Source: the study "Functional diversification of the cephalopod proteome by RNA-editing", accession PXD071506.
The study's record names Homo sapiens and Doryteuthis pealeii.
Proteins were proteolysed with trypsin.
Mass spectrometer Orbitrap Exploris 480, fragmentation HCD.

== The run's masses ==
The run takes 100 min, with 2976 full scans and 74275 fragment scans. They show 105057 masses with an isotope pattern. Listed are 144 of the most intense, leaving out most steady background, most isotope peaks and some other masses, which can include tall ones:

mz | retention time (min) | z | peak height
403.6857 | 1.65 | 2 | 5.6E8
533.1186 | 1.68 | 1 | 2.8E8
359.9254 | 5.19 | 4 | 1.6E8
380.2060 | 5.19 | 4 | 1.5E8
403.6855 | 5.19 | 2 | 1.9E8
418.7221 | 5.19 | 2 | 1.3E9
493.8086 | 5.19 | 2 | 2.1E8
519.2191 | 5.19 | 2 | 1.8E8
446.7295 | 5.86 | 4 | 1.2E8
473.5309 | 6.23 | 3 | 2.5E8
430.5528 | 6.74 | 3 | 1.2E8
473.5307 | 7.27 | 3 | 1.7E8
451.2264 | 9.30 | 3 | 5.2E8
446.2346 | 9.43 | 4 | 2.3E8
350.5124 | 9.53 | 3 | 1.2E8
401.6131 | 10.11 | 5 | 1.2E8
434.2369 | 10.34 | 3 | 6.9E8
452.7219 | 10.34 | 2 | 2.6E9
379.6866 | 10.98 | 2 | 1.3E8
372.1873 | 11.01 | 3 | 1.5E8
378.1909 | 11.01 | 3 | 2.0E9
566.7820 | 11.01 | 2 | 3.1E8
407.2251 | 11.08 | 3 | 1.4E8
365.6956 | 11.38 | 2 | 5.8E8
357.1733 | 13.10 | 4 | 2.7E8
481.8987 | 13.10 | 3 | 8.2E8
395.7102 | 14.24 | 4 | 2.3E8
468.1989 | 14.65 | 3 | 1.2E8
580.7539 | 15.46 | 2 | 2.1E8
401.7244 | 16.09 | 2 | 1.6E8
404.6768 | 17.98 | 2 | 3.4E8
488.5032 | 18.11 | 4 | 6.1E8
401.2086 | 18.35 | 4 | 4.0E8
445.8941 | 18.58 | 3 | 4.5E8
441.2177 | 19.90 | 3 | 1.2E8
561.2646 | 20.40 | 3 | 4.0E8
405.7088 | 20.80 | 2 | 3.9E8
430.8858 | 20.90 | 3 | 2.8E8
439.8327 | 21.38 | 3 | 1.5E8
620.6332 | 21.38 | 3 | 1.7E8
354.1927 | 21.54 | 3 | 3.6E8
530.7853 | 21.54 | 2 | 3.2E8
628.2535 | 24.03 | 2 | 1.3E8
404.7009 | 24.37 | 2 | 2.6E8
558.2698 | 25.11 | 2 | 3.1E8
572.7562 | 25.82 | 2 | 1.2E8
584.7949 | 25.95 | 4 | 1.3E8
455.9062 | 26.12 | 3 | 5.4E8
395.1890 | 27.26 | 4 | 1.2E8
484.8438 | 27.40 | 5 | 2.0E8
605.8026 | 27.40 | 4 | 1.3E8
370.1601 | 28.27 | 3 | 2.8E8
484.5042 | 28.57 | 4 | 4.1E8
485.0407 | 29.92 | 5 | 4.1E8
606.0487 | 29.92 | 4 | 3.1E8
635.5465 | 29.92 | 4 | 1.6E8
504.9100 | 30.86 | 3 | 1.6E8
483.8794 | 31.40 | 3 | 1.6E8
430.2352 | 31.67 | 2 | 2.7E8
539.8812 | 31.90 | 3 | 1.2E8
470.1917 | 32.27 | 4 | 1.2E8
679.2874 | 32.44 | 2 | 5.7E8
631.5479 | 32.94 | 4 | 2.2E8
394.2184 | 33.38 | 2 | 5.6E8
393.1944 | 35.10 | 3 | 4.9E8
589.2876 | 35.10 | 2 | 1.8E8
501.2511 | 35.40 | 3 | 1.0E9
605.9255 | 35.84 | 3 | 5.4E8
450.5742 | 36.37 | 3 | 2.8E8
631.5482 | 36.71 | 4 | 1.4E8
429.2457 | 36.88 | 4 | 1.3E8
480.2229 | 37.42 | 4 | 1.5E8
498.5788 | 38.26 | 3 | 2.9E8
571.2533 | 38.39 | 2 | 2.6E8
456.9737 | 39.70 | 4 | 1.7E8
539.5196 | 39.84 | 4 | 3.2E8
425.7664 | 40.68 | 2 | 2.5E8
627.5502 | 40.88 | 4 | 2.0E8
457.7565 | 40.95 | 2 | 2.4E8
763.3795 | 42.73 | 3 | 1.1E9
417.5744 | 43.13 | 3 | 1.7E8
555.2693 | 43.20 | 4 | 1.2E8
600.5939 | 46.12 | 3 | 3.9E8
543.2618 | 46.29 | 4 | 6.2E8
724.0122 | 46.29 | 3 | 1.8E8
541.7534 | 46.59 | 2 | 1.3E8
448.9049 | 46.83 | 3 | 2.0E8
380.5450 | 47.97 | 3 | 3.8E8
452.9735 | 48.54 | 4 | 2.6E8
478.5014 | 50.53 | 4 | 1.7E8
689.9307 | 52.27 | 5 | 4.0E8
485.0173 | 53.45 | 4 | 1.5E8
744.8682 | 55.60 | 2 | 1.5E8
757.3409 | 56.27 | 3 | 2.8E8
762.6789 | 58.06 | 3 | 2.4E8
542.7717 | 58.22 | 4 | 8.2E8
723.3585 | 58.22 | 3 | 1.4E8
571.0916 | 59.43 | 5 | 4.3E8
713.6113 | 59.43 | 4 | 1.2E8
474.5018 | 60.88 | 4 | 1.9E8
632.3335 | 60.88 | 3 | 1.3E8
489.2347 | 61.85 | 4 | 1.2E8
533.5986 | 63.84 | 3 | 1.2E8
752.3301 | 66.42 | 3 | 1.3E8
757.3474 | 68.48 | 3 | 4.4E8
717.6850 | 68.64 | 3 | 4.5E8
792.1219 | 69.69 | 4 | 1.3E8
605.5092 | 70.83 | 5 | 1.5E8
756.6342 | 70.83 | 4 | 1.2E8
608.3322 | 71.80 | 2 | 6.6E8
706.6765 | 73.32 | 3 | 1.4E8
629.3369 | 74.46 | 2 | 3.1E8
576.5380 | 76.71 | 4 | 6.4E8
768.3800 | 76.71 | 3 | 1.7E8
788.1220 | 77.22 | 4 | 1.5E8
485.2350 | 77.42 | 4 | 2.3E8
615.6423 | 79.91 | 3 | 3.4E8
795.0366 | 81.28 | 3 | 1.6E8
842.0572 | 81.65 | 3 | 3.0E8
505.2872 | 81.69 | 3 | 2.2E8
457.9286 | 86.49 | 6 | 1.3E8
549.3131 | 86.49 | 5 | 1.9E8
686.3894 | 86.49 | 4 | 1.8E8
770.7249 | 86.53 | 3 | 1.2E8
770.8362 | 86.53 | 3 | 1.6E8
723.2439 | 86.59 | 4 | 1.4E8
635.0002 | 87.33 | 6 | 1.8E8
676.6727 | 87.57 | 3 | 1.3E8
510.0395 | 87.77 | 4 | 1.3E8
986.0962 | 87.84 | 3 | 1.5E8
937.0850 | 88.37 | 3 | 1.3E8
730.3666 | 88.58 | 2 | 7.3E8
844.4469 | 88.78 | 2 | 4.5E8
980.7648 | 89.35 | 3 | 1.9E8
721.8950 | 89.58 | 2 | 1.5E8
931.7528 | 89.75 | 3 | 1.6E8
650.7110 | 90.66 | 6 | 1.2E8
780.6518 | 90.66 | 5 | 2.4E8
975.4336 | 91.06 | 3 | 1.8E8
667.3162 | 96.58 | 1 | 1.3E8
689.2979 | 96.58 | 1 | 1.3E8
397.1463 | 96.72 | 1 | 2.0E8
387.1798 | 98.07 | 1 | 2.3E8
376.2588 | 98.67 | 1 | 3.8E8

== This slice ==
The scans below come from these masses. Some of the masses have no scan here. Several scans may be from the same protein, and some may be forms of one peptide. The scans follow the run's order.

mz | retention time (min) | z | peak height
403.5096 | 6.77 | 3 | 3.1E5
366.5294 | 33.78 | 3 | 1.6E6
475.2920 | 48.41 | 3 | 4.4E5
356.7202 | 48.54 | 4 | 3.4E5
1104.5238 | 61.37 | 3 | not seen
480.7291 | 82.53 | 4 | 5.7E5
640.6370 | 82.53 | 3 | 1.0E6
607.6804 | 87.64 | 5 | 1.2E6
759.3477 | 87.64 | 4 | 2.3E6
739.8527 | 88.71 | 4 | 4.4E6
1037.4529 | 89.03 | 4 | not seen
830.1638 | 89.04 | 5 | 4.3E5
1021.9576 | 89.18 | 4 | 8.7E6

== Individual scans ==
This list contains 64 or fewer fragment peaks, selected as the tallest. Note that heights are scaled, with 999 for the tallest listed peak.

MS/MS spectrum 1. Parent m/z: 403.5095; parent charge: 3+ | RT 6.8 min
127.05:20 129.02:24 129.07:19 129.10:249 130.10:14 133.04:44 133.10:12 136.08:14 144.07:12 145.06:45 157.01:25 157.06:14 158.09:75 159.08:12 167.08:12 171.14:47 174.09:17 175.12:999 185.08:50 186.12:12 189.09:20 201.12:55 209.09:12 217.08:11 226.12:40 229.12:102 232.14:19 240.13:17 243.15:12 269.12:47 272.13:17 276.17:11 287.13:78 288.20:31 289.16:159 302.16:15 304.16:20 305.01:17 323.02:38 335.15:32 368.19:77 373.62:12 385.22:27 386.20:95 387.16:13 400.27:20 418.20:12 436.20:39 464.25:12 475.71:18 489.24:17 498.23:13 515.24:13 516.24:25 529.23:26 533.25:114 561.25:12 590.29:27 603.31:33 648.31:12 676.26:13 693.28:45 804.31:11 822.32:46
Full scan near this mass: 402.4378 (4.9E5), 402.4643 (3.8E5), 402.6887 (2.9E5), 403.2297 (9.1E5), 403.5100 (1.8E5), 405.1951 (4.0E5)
Peak identities: [(175.12, "y1"), (335.15, "y2"), (436.20, "y3"), (533.25, "y4"), (693.28, "y5"), (822.32, "y6"), (475.71, "y7^2"), (561.25, "y9^2"), (145.06, "b2"), (516.24, "b5"), (676.26, "b6"), (387.16, "b7^2"), (158.09, "y1-17"), (515.24, "y4-18"), (804.31, "y6-18"), (127.05, "b2-18"), (498.23, "b5-18"), (243.15, "internal NK"), (133.04, "imm. C(cam)")]
Proposed peptide: SGNKEC(+57.02)PTC(+57.02)R
Probability: 99%
Also possible: none
Protein: E3 ubiquitin-protein ligase RING1 (RING1, Q06587, Homo sapiens) (or a close relative)

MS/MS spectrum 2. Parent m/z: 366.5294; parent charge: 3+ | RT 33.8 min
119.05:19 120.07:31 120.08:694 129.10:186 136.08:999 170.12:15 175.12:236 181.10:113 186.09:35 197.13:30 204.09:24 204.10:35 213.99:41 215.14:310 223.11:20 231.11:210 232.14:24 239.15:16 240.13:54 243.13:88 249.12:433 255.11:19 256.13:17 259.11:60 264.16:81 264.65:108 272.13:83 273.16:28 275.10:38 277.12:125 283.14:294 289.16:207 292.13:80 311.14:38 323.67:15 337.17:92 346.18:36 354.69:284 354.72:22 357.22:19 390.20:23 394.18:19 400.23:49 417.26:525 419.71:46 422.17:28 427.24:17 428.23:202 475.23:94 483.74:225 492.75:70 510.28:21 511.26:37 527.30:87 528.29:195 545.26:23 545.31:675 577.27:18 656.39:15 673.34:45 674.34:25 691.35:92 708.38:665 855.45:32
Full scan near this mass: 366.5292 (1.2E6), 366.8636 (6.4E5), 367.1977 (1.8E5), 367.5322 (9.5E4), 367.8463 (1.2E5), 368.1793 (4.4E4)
Peak identities: [(175.12, "y1"), (289.16, "y2"), (417.26, "y3"), (545.31, "y4"), (273.16, "y4^2"), (708.38, "y5"), (354.69, "y5^2"), (855.45, "y6"), (428.23, "y6^2"), (492.75, "y7^2"), (243.13, "b2"), (390.20, "b3"), (272.13, "y2-17"), (400.23, "y3-17"), (527.30, "y4-18"), (528.29, "y4-17"), (264.65, "y4-17^2"), (691.35, "y5-17"), (346.18, "y5-17^2"), (419.71, "y6-17^2"), (483.74, "y7-18^2"), (215.14, "a2"), (249.12, "internal EF-28"), (259.11, "internal EF-18"), (277.12, "internal EF"), (283.14, "internal FY-28"), (292.13, "internal YQ"), (311.14, "internal FY"), (120.08, "imm. F"), (136.08, "imm. Y")]
Proposed peptide: LEFYQKNR
Probability: 99%
Also possible: none
Protein: G protein-coupled receptor kinase (Q9N2R0, Doryteuthis pealeii)

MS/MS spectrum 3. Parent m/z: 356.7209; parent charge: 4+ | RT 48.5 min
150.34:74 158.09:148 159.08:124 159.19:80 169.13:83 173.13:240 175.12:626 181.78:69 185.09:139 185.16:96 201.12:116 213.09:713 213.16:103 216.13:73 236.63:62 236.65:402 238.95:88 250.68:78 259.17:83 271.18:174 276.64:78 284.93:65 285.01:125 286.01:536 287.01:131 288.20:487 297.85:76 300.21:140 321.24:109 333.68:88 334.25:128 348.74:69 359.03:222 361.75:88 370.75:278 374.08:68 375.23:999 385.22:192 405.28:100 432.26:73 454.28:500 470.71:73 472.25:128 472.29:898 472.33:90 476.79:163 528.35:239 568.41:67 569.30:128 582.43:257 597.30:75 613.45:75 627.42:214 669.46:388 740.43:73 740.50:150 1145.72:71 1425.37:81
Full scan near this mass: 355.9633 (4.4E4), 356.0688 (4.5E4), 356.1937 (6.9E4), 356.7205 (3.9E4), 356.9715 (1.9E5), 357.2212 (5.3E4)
Peak identities: [(175.12, "y1"), (288.20, "y2"), (375.23, "y3"), (472.29, "y4"), (236.65, "y4^2"), (159.08, "b2"), (528.35, "b5"), (627.42, "b6"), (740.50, "b7"), (370.75, "b7^2"), (476.79, "b9^2"), (158.09, "y1-17"), (271.18, "y2-17"), (454.28, "y4-18"), (569.30, "y5-18"), (333.68, "y6-18^2"), (361.75, "b7-18^2"), (259.17, "a3"), (173.13, "internal SI-28"), (185.09, "internal PS"), (185.16, "internal IV-28"), (201.12, "internal SI"), (213.09, "internal PD"), (213.16, "internal IV"), (216.13, "internal SK")]
Proposed peptide: ASKKIVLPDPSIR
Probability: 99%
Also possible: none
Protein: G protein-coupled receptor kinase (Q9N2R0, Doryteuthis pealeii)

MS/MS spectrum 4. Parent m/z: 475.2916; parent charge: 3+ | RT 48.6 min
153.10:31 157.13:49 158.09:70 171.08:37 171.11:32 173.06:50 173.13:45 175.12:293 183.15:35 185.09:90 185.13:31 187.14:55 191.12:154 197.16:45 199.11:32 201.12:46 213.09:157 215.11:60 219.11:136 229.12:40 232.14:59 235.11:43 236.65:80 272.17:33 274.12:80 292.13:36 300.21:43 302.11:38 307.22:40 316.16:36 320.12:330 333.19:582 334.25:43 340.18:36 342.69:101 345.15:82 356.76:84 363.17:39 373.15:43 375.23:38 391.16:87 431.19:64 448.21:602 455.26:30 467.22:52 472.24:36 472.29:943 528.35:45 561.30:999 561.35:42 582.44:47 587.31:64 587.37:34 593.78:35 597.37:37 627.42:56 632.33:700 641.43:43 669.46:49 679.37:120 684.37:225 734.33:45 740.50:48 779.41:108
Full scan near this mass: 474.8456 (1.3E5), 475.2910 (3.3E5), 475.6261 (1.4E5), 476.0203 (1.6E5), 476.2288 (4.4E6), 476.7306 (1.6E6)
Same neutral mass as scan 3, in a different charge state and at about the same time. Recurring here: that scan's b5, b6, b7, y1, y3, y4 and y4^2.
Peak identities: [(175.12, "y1"), (375.23, "y3"), (472.29, "y4"), (236.65, "y4^2"), (587.31, "y5"), (684.37, "y6"), (342.69, "y6^2"), (528.35, "b5"), (627.42, "b6"), (740.50, "b7"), (158.09, "y1-17"), (455.26, "y4-17")]
Proposed peptide: ASKKIVLPDPSIR
Probability: 99%
Also possible: none
Protein: G protein-coupled receptor kinase (Q9N2R0, Doryteuthis pealeii)

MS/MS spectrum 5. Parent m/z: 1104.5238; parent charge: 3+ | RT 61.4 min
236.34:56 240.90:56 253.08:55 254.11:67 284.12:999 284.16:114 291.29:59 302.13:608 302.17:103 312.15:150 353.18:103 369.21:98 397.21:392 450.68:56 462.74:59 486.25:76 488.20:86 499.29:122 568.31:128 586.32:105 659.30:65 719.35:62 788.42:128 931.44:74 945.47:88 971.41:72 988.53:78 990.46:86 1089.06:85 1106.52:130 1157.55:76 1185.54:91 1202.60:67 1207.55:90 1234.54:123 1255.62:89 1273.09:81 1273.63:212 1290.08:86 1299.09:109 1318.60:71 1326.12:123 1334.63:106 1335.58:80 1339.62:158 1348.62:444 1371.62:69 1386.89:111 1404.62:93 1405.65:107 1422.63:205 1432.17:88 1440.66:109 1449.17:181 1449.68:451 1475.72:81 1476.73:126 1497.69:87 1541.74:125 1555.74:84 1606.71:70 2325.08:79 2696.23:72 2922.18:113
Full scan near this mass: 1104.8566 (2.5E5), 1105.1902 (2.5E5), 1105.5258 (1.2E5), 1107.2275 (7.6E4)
Peak identities: none made
Proposed peptide: no confident match

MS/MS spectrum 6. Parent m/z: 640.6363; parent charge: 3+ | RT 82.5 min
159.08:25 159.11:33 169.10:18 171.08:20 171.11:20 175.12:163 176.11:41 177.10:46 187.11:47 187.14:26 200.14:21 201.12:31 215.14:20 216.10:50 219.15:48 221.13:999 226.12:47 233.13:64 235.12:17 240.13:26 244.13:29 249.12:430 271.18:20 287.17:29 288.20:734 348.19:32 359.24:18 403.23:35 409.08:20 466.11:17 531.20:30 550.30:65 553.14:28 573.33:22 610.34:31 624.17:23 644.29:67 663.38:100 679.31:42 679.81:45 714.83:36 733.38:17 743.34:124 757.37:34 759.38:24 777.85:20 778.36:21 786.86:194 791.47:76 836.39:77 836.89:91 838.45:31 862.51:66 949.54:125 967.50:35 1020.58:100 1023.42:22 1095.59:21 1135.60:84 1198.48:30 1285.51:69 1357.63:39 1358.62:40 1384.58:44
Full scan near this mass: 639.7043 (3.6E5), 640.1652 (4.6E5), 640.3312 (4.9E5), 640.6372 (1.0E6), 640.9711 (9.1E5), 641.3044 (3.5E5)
Peak identities: [(175.12, "y1"), (288.20, "y2"), (403.23, "y3"), (550.30, "y4"), (663.38, "y5"), (791.47, "y6"), (862.51, "y7"), (949.54, "y8"), (1020.58, "y9"), (1135.60, "y10"), (1357.63, "y11"), (679.31, "y11^2"), (714.83, "y12^2"), (743.34, "y13^2"), (786.86, "y14^2"), (836.39, "y15^2"), (249.12, "b2"), (348.19, "b3"), (271.18, "y2-17"), (777.85, "y14-18^2"), (221.13, "a2"), (159.08, "internal AS"), (159.11, "internal VS-28"), (169.10, "internal VS-18"), (187.11, "internal VS"), (200.14, "internal AK"), (216.10, "internal SGA"), (226.12, "internal VSG-18"), (244.13, "internal VSG"), (287.17, "internal SAK"), (409.08, "internal AC(+119.00)D"), (466.11, "internal GAC(+119.00)D"), (679.81, "y11^2 M+1"), (778.36, "y14-18^2 M+1"), (836.89, "y15^2 M+1"), (1358.62, "y11 M+1")]
Proposed peptide: TFVSGAC(+119.00)DASAKLFDIR
Probability: 90%
Also possible: none
Protein: Guanine nucleotide-binding protein subunit beta (Q6TQF6, Doryteuthis pealeii)

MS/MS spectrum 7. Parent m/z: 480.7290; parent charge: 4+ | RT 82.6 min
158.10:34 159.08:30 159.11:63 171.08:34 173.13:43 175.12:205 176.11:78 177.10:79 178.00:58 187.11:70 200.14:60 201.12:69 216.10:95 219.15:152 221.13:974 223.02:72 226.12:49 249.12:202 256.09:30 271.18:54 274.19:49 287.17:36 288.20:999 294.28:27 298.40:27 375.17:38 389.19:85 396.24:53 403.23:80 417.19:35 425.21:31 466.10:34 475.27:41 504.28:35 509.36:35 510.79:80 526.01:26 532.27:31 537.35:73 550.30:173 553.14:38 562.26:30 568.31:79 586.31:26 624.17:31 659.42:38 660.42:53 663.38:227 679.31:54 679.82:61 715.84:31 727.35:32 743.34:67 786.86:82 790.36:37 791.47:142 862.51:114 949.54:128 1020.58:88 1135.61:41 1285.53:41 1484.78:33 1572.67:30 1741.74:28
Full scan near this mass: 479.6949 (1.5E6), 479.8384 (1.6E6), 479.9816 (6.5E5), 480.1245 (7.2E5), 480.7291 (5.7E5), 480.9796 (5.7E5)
The same neutral mass as scan 6, at another charge and at about the same time. The peaks in common include that scan's y6, y7, y8, y9, y10, y11^2, y13^2 and y14^2.
Peak identities: [(175.12, "y1"), (288.20, "y2"), (403.23, "y3"), (550.30, "y4"), (663.38, "y5"), (791.47, "y6"), (396.24, "y6^2"), (862.51, "y7"), (949.54, "y8"), (475.27, "y8^2"), (1020.58, "y9"), (510.79, "y9^2"), (1135.61, "y10"), (568.31, "y10^2"), (679.31, "y11^2"), (743.34, "y13^2"), (786.86, "y14^2"), (249.12, "b2"), (271.18, "y2-17"), (221.13, "a2"), (159.08, "internal AS"), (159.11, "internal VS-28"), (187.11, "internal VS"), (200.14, "internal AK"), (216.10, "internal SGA"), (287.17, "internal SAK"), (466.10, "internal GAC(+119.00)D"), (504.28, "internal KLFD"), (679.82, "y11^2 M+1")]
Proposed peptide: TFVSGAC(+119.00)DASAKLFDIR
Probability: 90%
Also possible: none
Protein: Guanine nucleotide-binding protein subunit beta (Q6TQF6, Doryteuthis pealeii)

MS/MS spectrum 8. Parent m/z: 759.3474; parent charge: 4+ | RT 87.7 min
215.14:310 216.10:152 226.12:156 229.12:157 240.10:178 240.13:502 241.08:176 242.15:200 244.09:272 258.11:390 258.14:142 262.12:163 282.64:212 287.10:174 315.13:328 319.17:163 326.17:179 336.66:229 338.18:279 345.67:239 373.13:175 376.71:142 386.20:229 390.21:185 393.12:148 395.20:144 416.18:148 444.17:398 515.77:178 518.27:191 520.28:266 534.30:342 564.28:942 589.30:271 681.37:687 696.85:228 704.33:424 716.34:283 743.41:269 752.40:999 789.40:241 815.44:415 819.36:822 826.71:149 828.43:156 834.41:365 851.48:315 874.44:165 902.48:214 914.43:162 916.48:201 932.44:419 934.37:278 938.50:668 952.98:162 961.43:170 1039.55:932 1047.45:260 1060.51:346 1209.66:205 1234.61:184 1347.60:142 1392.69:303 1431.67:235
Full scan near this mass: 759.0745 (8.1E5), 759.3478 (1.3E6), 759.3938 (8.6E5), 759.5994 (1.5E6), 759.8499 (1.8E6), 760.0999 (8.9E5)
Peak identities: [(319.17, "y3"), (534.30, "y5"), (681.37, "y6"), (752.40, "y7"), (376.71, "y7^2"), (851.48, "y8"), (938.50, "y9"), (1039.55, "y10"), (520.28, "y10^2"), (1209.66, "y12"), (1431.67, "y13"), (716.34, "y13^2"), (826.71, "y22^3"), (315.13, "b3"), (444.17, "b4"), (416.18, "a4"), (240.13, "internal SVA-18"), (258.14, "internal SVA"), (373.13, "internal DQE"), (393.12, "internal IC(+119.00)G")]
Proposed peptide: ADQEIGM(+15.99)YSHDNIIC(+119.00)GITSVAFSKSGR
Probability: 90%
Also possible: none
Protein: Guanine nucleotide-binding protein subunit beta (Q6TQF6, Doryteuthis pealeii)

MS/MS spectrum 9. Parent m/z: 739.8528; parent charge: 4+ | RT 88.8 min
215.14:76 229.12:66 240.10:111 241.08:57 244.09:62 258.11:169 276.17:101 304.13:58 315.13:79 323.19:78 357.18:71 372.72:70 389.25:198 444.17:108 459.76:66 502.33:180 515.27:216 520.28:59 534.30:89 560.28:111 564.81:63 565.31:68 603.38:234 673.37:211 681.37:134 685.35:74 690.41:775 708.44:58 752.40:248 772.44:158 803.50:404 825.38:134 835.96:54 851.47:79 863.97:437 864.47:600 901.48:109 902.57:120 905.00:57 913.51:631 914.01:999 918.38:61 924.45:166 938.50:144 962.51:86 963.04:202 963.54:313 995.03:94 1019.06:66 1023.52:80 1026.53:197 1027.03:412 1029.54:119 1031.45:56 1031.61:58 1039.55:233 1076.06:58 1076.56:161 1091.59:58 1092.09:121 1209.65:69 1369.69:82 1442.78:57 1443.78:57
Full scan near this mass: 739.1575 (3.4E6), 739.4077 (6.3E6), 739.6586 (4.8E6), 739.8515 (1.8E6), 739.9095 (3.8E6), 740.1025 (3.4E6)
Compared with scan 8, the neutral mass is about 77.98 Da lighter. The peaks in common include that scan's y5, y6, y7, y8, y9, y10, y10^2 and y12.
Peak identities: [(534.30, "y5"), (681.37, "y6"), (752.40, "y7"), (851.47, "y8"), (938.50, "y9"), (1039.55, "y10"), (520.28, "y10^2"), (1209.65, "y12"), (1369.69, "y13"), (685.35, "y13^2"), (315.13, "b3"), (444.17, "b4")]
Proposed peptide: ADQEIGMYSHDNIIC(+57.02)GITSVAFSKSGR
Probability: 90%
Also possible: none
Protein: Guanine nucleotide-binding protein subunit beta (Q6TQF6, Doryteuthis pealeii)
Probable second peptide in the scan: VGM(+15.99)KQIVEQVVGARPNEAEVLSTILTR (4+), giving y2 276.17, b3 304.13, y3 389.25, y4 502.33, b5 560.28, y5 603.38, b6 673.37, y6 690.41, b7 772.44, y7 803.50, b8 901.48, b9 1029.54, y9 1031.61, y13 1442.78

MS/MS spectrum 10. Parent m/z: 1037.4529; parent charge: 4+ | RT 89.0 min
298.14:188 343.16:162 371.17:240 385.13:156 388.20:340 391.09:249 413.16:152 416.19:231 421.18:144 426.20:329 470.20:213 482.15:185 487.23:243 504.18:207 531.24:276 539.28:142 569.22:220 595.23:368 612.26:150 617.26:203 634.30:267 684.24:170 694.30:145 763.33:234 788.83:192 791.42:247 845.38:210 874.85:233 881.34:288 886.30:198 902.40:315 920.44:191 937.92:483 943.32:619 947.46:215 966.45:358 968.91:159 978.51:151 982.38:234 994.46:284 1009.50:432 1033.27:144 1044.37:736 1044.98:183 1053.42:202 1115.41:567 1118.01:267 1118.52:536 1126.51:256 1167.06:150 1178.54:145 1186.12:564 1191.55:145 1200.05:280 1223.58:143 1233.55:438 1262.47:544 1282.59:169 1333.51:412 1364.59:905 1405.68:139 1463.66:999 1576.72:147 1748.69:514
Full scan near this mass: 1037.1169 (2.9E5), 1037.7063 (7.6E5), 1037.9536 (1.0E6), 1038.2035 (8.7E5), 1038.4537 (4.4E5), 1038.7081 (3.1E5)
Peak identities: [(569.22, "y4"), (684.24, "y5"), (886.30, "y7"), (943.32, "y8"), (1044.37, "y9"), (1115.41, "y10"), (1262.47, "y11"), (1333.51, "y12"), (1748.69, "y16"), (874.85, "y16^2"), (788.83, "b14^2"), (845.38, "b15^2"), (902.40, "b16^2"), (937.92, "b17^2"), (994.46, "b18^2"), (1044.98, "b19^2"), (1126.51, "b20^2"), (1200.05, "b21^2"), (1191.55, "b21-17^2"), (343.16, "internal DIN"), (416.19, "internal FPNG"), (487.23, "internal PNGFA"), (634.30, "internal PNGFAF")]
Proposed peptide: DGIC(+57.02)KQTFTGHESDINAITYFPNGFAFATGSDDATC(+119.00)R
Probability: 35%
Also possible: none
Protein: Guanine nucleotide-binding protein subunit beta (Q6TQF6, Doryteuthis pealeii), if the peptide is right

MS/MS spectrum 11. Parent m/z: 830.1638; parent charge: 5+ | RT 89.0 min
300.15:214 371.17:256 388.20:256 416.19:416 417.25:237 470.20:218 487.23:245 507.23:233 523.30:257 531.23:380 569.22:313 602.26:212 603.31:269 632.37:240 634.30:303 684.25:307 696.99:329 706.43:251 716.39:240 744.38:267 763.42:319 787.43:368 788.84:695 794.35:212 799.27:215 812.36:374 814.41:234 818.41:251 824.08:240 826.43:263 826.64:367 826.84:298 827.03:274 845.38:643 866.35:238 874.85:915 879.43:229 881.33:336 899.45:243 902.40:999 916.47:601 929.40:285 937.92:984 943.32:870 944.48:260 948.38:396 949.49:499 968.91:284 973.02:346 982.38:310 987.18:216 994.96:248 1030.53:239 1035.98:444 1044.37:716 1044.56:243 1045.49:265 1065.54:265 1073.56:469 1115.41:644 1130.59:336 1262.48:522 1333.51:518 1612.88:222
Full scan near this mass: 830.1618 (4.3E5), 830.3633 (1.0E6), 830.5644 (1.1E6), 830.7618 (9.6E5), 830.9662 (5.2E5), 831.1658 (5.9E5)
Peak identities: [(569.22, "y4"), (684.25, "y5"), (799.27, "y6"), (943.32, "y8"), (1044.37, "y9"), (1115.41, "y10"), (1262.48, "y11"), (1333.51, "y12"), (874.85, "y16^2"), (948.38, "y17^2"), (788.84, "b14^2"), (845.38, "b15^2"), (902.40, "b16^2"), (937.92, "b17^2"), (696.99, "b19^3"), (929.40, "b17-17^2"), (1035.98, "b19-18^2"), (416.19, "internal FPNG"), (487.23, "internal PNGFA"), (634.30, "internal PNGFAF")]
Proposed peptide: DGIC(+57.02)KQTFTGHESDINAITYFPNGFAFATGSDDATC(+119.00)R
Probability: 35%
Also possible: none
Protein: Guanine nucleotide-binding protein subunit beta (Q6TQF6, Doryteuthis pealeii), if the peptide is right

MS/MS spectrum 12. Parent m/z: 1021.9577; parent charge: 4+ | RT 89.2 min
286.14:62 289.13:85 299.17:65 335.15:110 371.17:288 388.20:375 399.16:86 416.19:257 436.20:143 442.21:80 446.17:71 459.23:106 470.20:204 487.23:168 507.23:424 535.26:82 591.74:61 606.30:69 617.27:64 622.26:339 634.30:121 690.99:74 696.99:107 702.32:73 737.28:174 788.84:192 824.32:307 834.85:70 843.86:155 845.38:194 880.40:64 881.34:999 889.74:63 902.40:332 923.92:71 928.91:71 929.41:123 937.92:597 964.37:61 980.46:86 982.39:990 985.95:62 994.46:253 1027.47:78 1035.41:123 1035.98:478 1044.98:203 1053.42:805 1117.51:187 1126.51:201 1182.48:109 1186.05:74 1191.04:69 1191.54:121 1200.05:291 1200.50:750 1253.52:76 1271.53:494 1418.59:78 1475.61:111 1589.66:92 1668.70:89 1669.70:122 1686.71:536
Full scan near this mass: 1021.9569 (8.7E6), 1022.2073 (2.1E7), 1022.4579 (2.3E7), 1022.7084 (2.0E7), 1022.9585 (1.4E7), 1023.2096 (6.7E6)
Peak identities: [(335.15, "y2"), (436.20, "y3"), (507.23, "y4"), (622.26, "y5"), (737.28, "y6"), (824.32, "y7"), (881.34, "y8"), (982.39, "y9"), (1053.42, "y10"), (1200.50, "y11"), (1271.53, "y12"), (1418.59, "y13"), (1475.61, "y14"), (1589.66, "y15"), (1686.71, "y16"), (843.86, "y16^2"), (286.14, "b3"), (446.17, "b4"), (702.32, "b6"), (788.84, "b14^2"), (845.38, "b15^2"), (902.40, "b16^2"), (937.92, "b17^2"), (994.46, "b18^2"), (1044.98, "b19^2"), (696.99, "b19^3"), (1126.51, "b20^2"), (1200.05, "b21^2"), (889.74, "b24^3"), (964.37, "y9-18"), (1035.41, "y10-18"), (1182.48, "y11-18"), (591.74, "y11-18^2"), (1253.52, "y12-18"), (1668.70, "y16-18"), (1669.70, "y16-17"), (834.85, "y16-18^2"), (928.91, "b17-18^2"), (929.41, "b17-17^2"), (985.95, "b18-17^2"), (1035.98, "b19-18^2"), (1117.51, "b20-18^2"), (1191.04, "b21-18^2"), (1191.54, "b21-17^2"), (289.13, "internal C(+57.02)K"), (299.17, "internal INA"), (416.19, "internal FPNG"), (459.23, "internal GIC(+57.02)K"), (487.23, "internal PNGFA"), (634.30, "internal PNGFAF")]
Proposed peptide: DGIC(+57.02)KQTFTGHESDINAITYFPNGFAFATGSDDATC(+57.02)R
Probability: 99%
Also possible: none
Protein: Guanine nucleotide-binding protein subunit beta (Q6TQF6, Doryteuthis pealeii)

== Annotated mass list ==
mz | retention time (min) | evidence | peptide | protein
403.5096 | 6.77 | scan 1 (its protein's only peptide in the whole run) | SGNKEC(+57.02)PTC(+57.02)R | RING1 (or a close relative) (rests on one peptide)
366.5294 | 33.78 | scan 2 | LEFYQKNR | G protein-coupled receptor kinase (Q9N2R0)
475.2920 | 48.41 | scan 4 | ASKKIVLPDPSIR | G protein-coupled receptor kinase (Q9N2R0)
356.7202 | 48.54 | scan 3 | ASKKIVLPDPSIR | G protein-coupled receptor kinase (Q9N2R0)
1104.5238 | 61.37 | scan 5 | unlabelled | -
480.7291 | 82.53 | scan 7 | TFVSGAC(+119.00)DASAKLFDIR | Guanine nucleotide-binding protein subunit beta (Q6TQF6)
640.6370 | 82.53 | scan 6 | TFVSGAC(+119.00)DASAKLFDIR | Guanine nucleotide-binding protein subunit beta (Q6TQF6)
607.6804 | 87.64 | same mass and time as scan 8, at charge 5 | ADQEIGM(+15.99)YSHDNIIC(+119.00)GITSVAFSKSGR | Guanine nucleotide-binding protein subunit beta (Q6TQF6)
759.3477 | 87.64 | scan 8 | ADQEIGM(+15.99)YSHDNIIC(+119.00)GITSVAFSKSGR | Guanine nucleotide-binding protein subunit beta (Q6TQF6)
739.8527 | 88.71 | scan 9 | ADQEIGMYSHDNIIC(+57.02)GITSVAFSKSGR | Guanine nucleotide-binding protein subunit beta (Q6TQF6)
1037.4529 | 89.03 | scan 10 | DGIC(+57.02)KQTFTGHESDINAITYFPNGFAFATGSDDATC(+119.00)R (only a guess) | Guanine nucleotide-binding protein subunit beta (Q6TQF6), if the peptide is right
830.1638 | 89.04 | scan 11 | DGIC(+57.02)KQTFTGHESDINAITYFPNGFAFATGSDDATC(+119.00)R (only a guess) | Guanine nucleotide-binding protein subunit beta (Q6TQF6), if the peptide is right
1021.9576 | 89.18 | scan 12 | DGIC(+57.02)KQTFTGHESDINAITYFPNGFAFATGSDDATC(+57.02)R | Guanine nucleotide-binding protein subunit beta (Q6TQF6)

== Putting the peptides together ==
- Scans 2, 3 and 4: 2 peptides of G protein-coupled receptor kinase (Q9N2R0, Doryteuthis pealeii). These scans cover residues 28-40 and 585-592 of its 689 residues.
- Scans 6, 7, 8, 9 and 12: 3 peptides of Guanine nucleotide-binding protein subunit beta (Q6TQF6, Doryteuthis pealeii). These scans cover residues 199-252 and 258-284 of its 341 residues. Scans 10 and 11 may belong here too.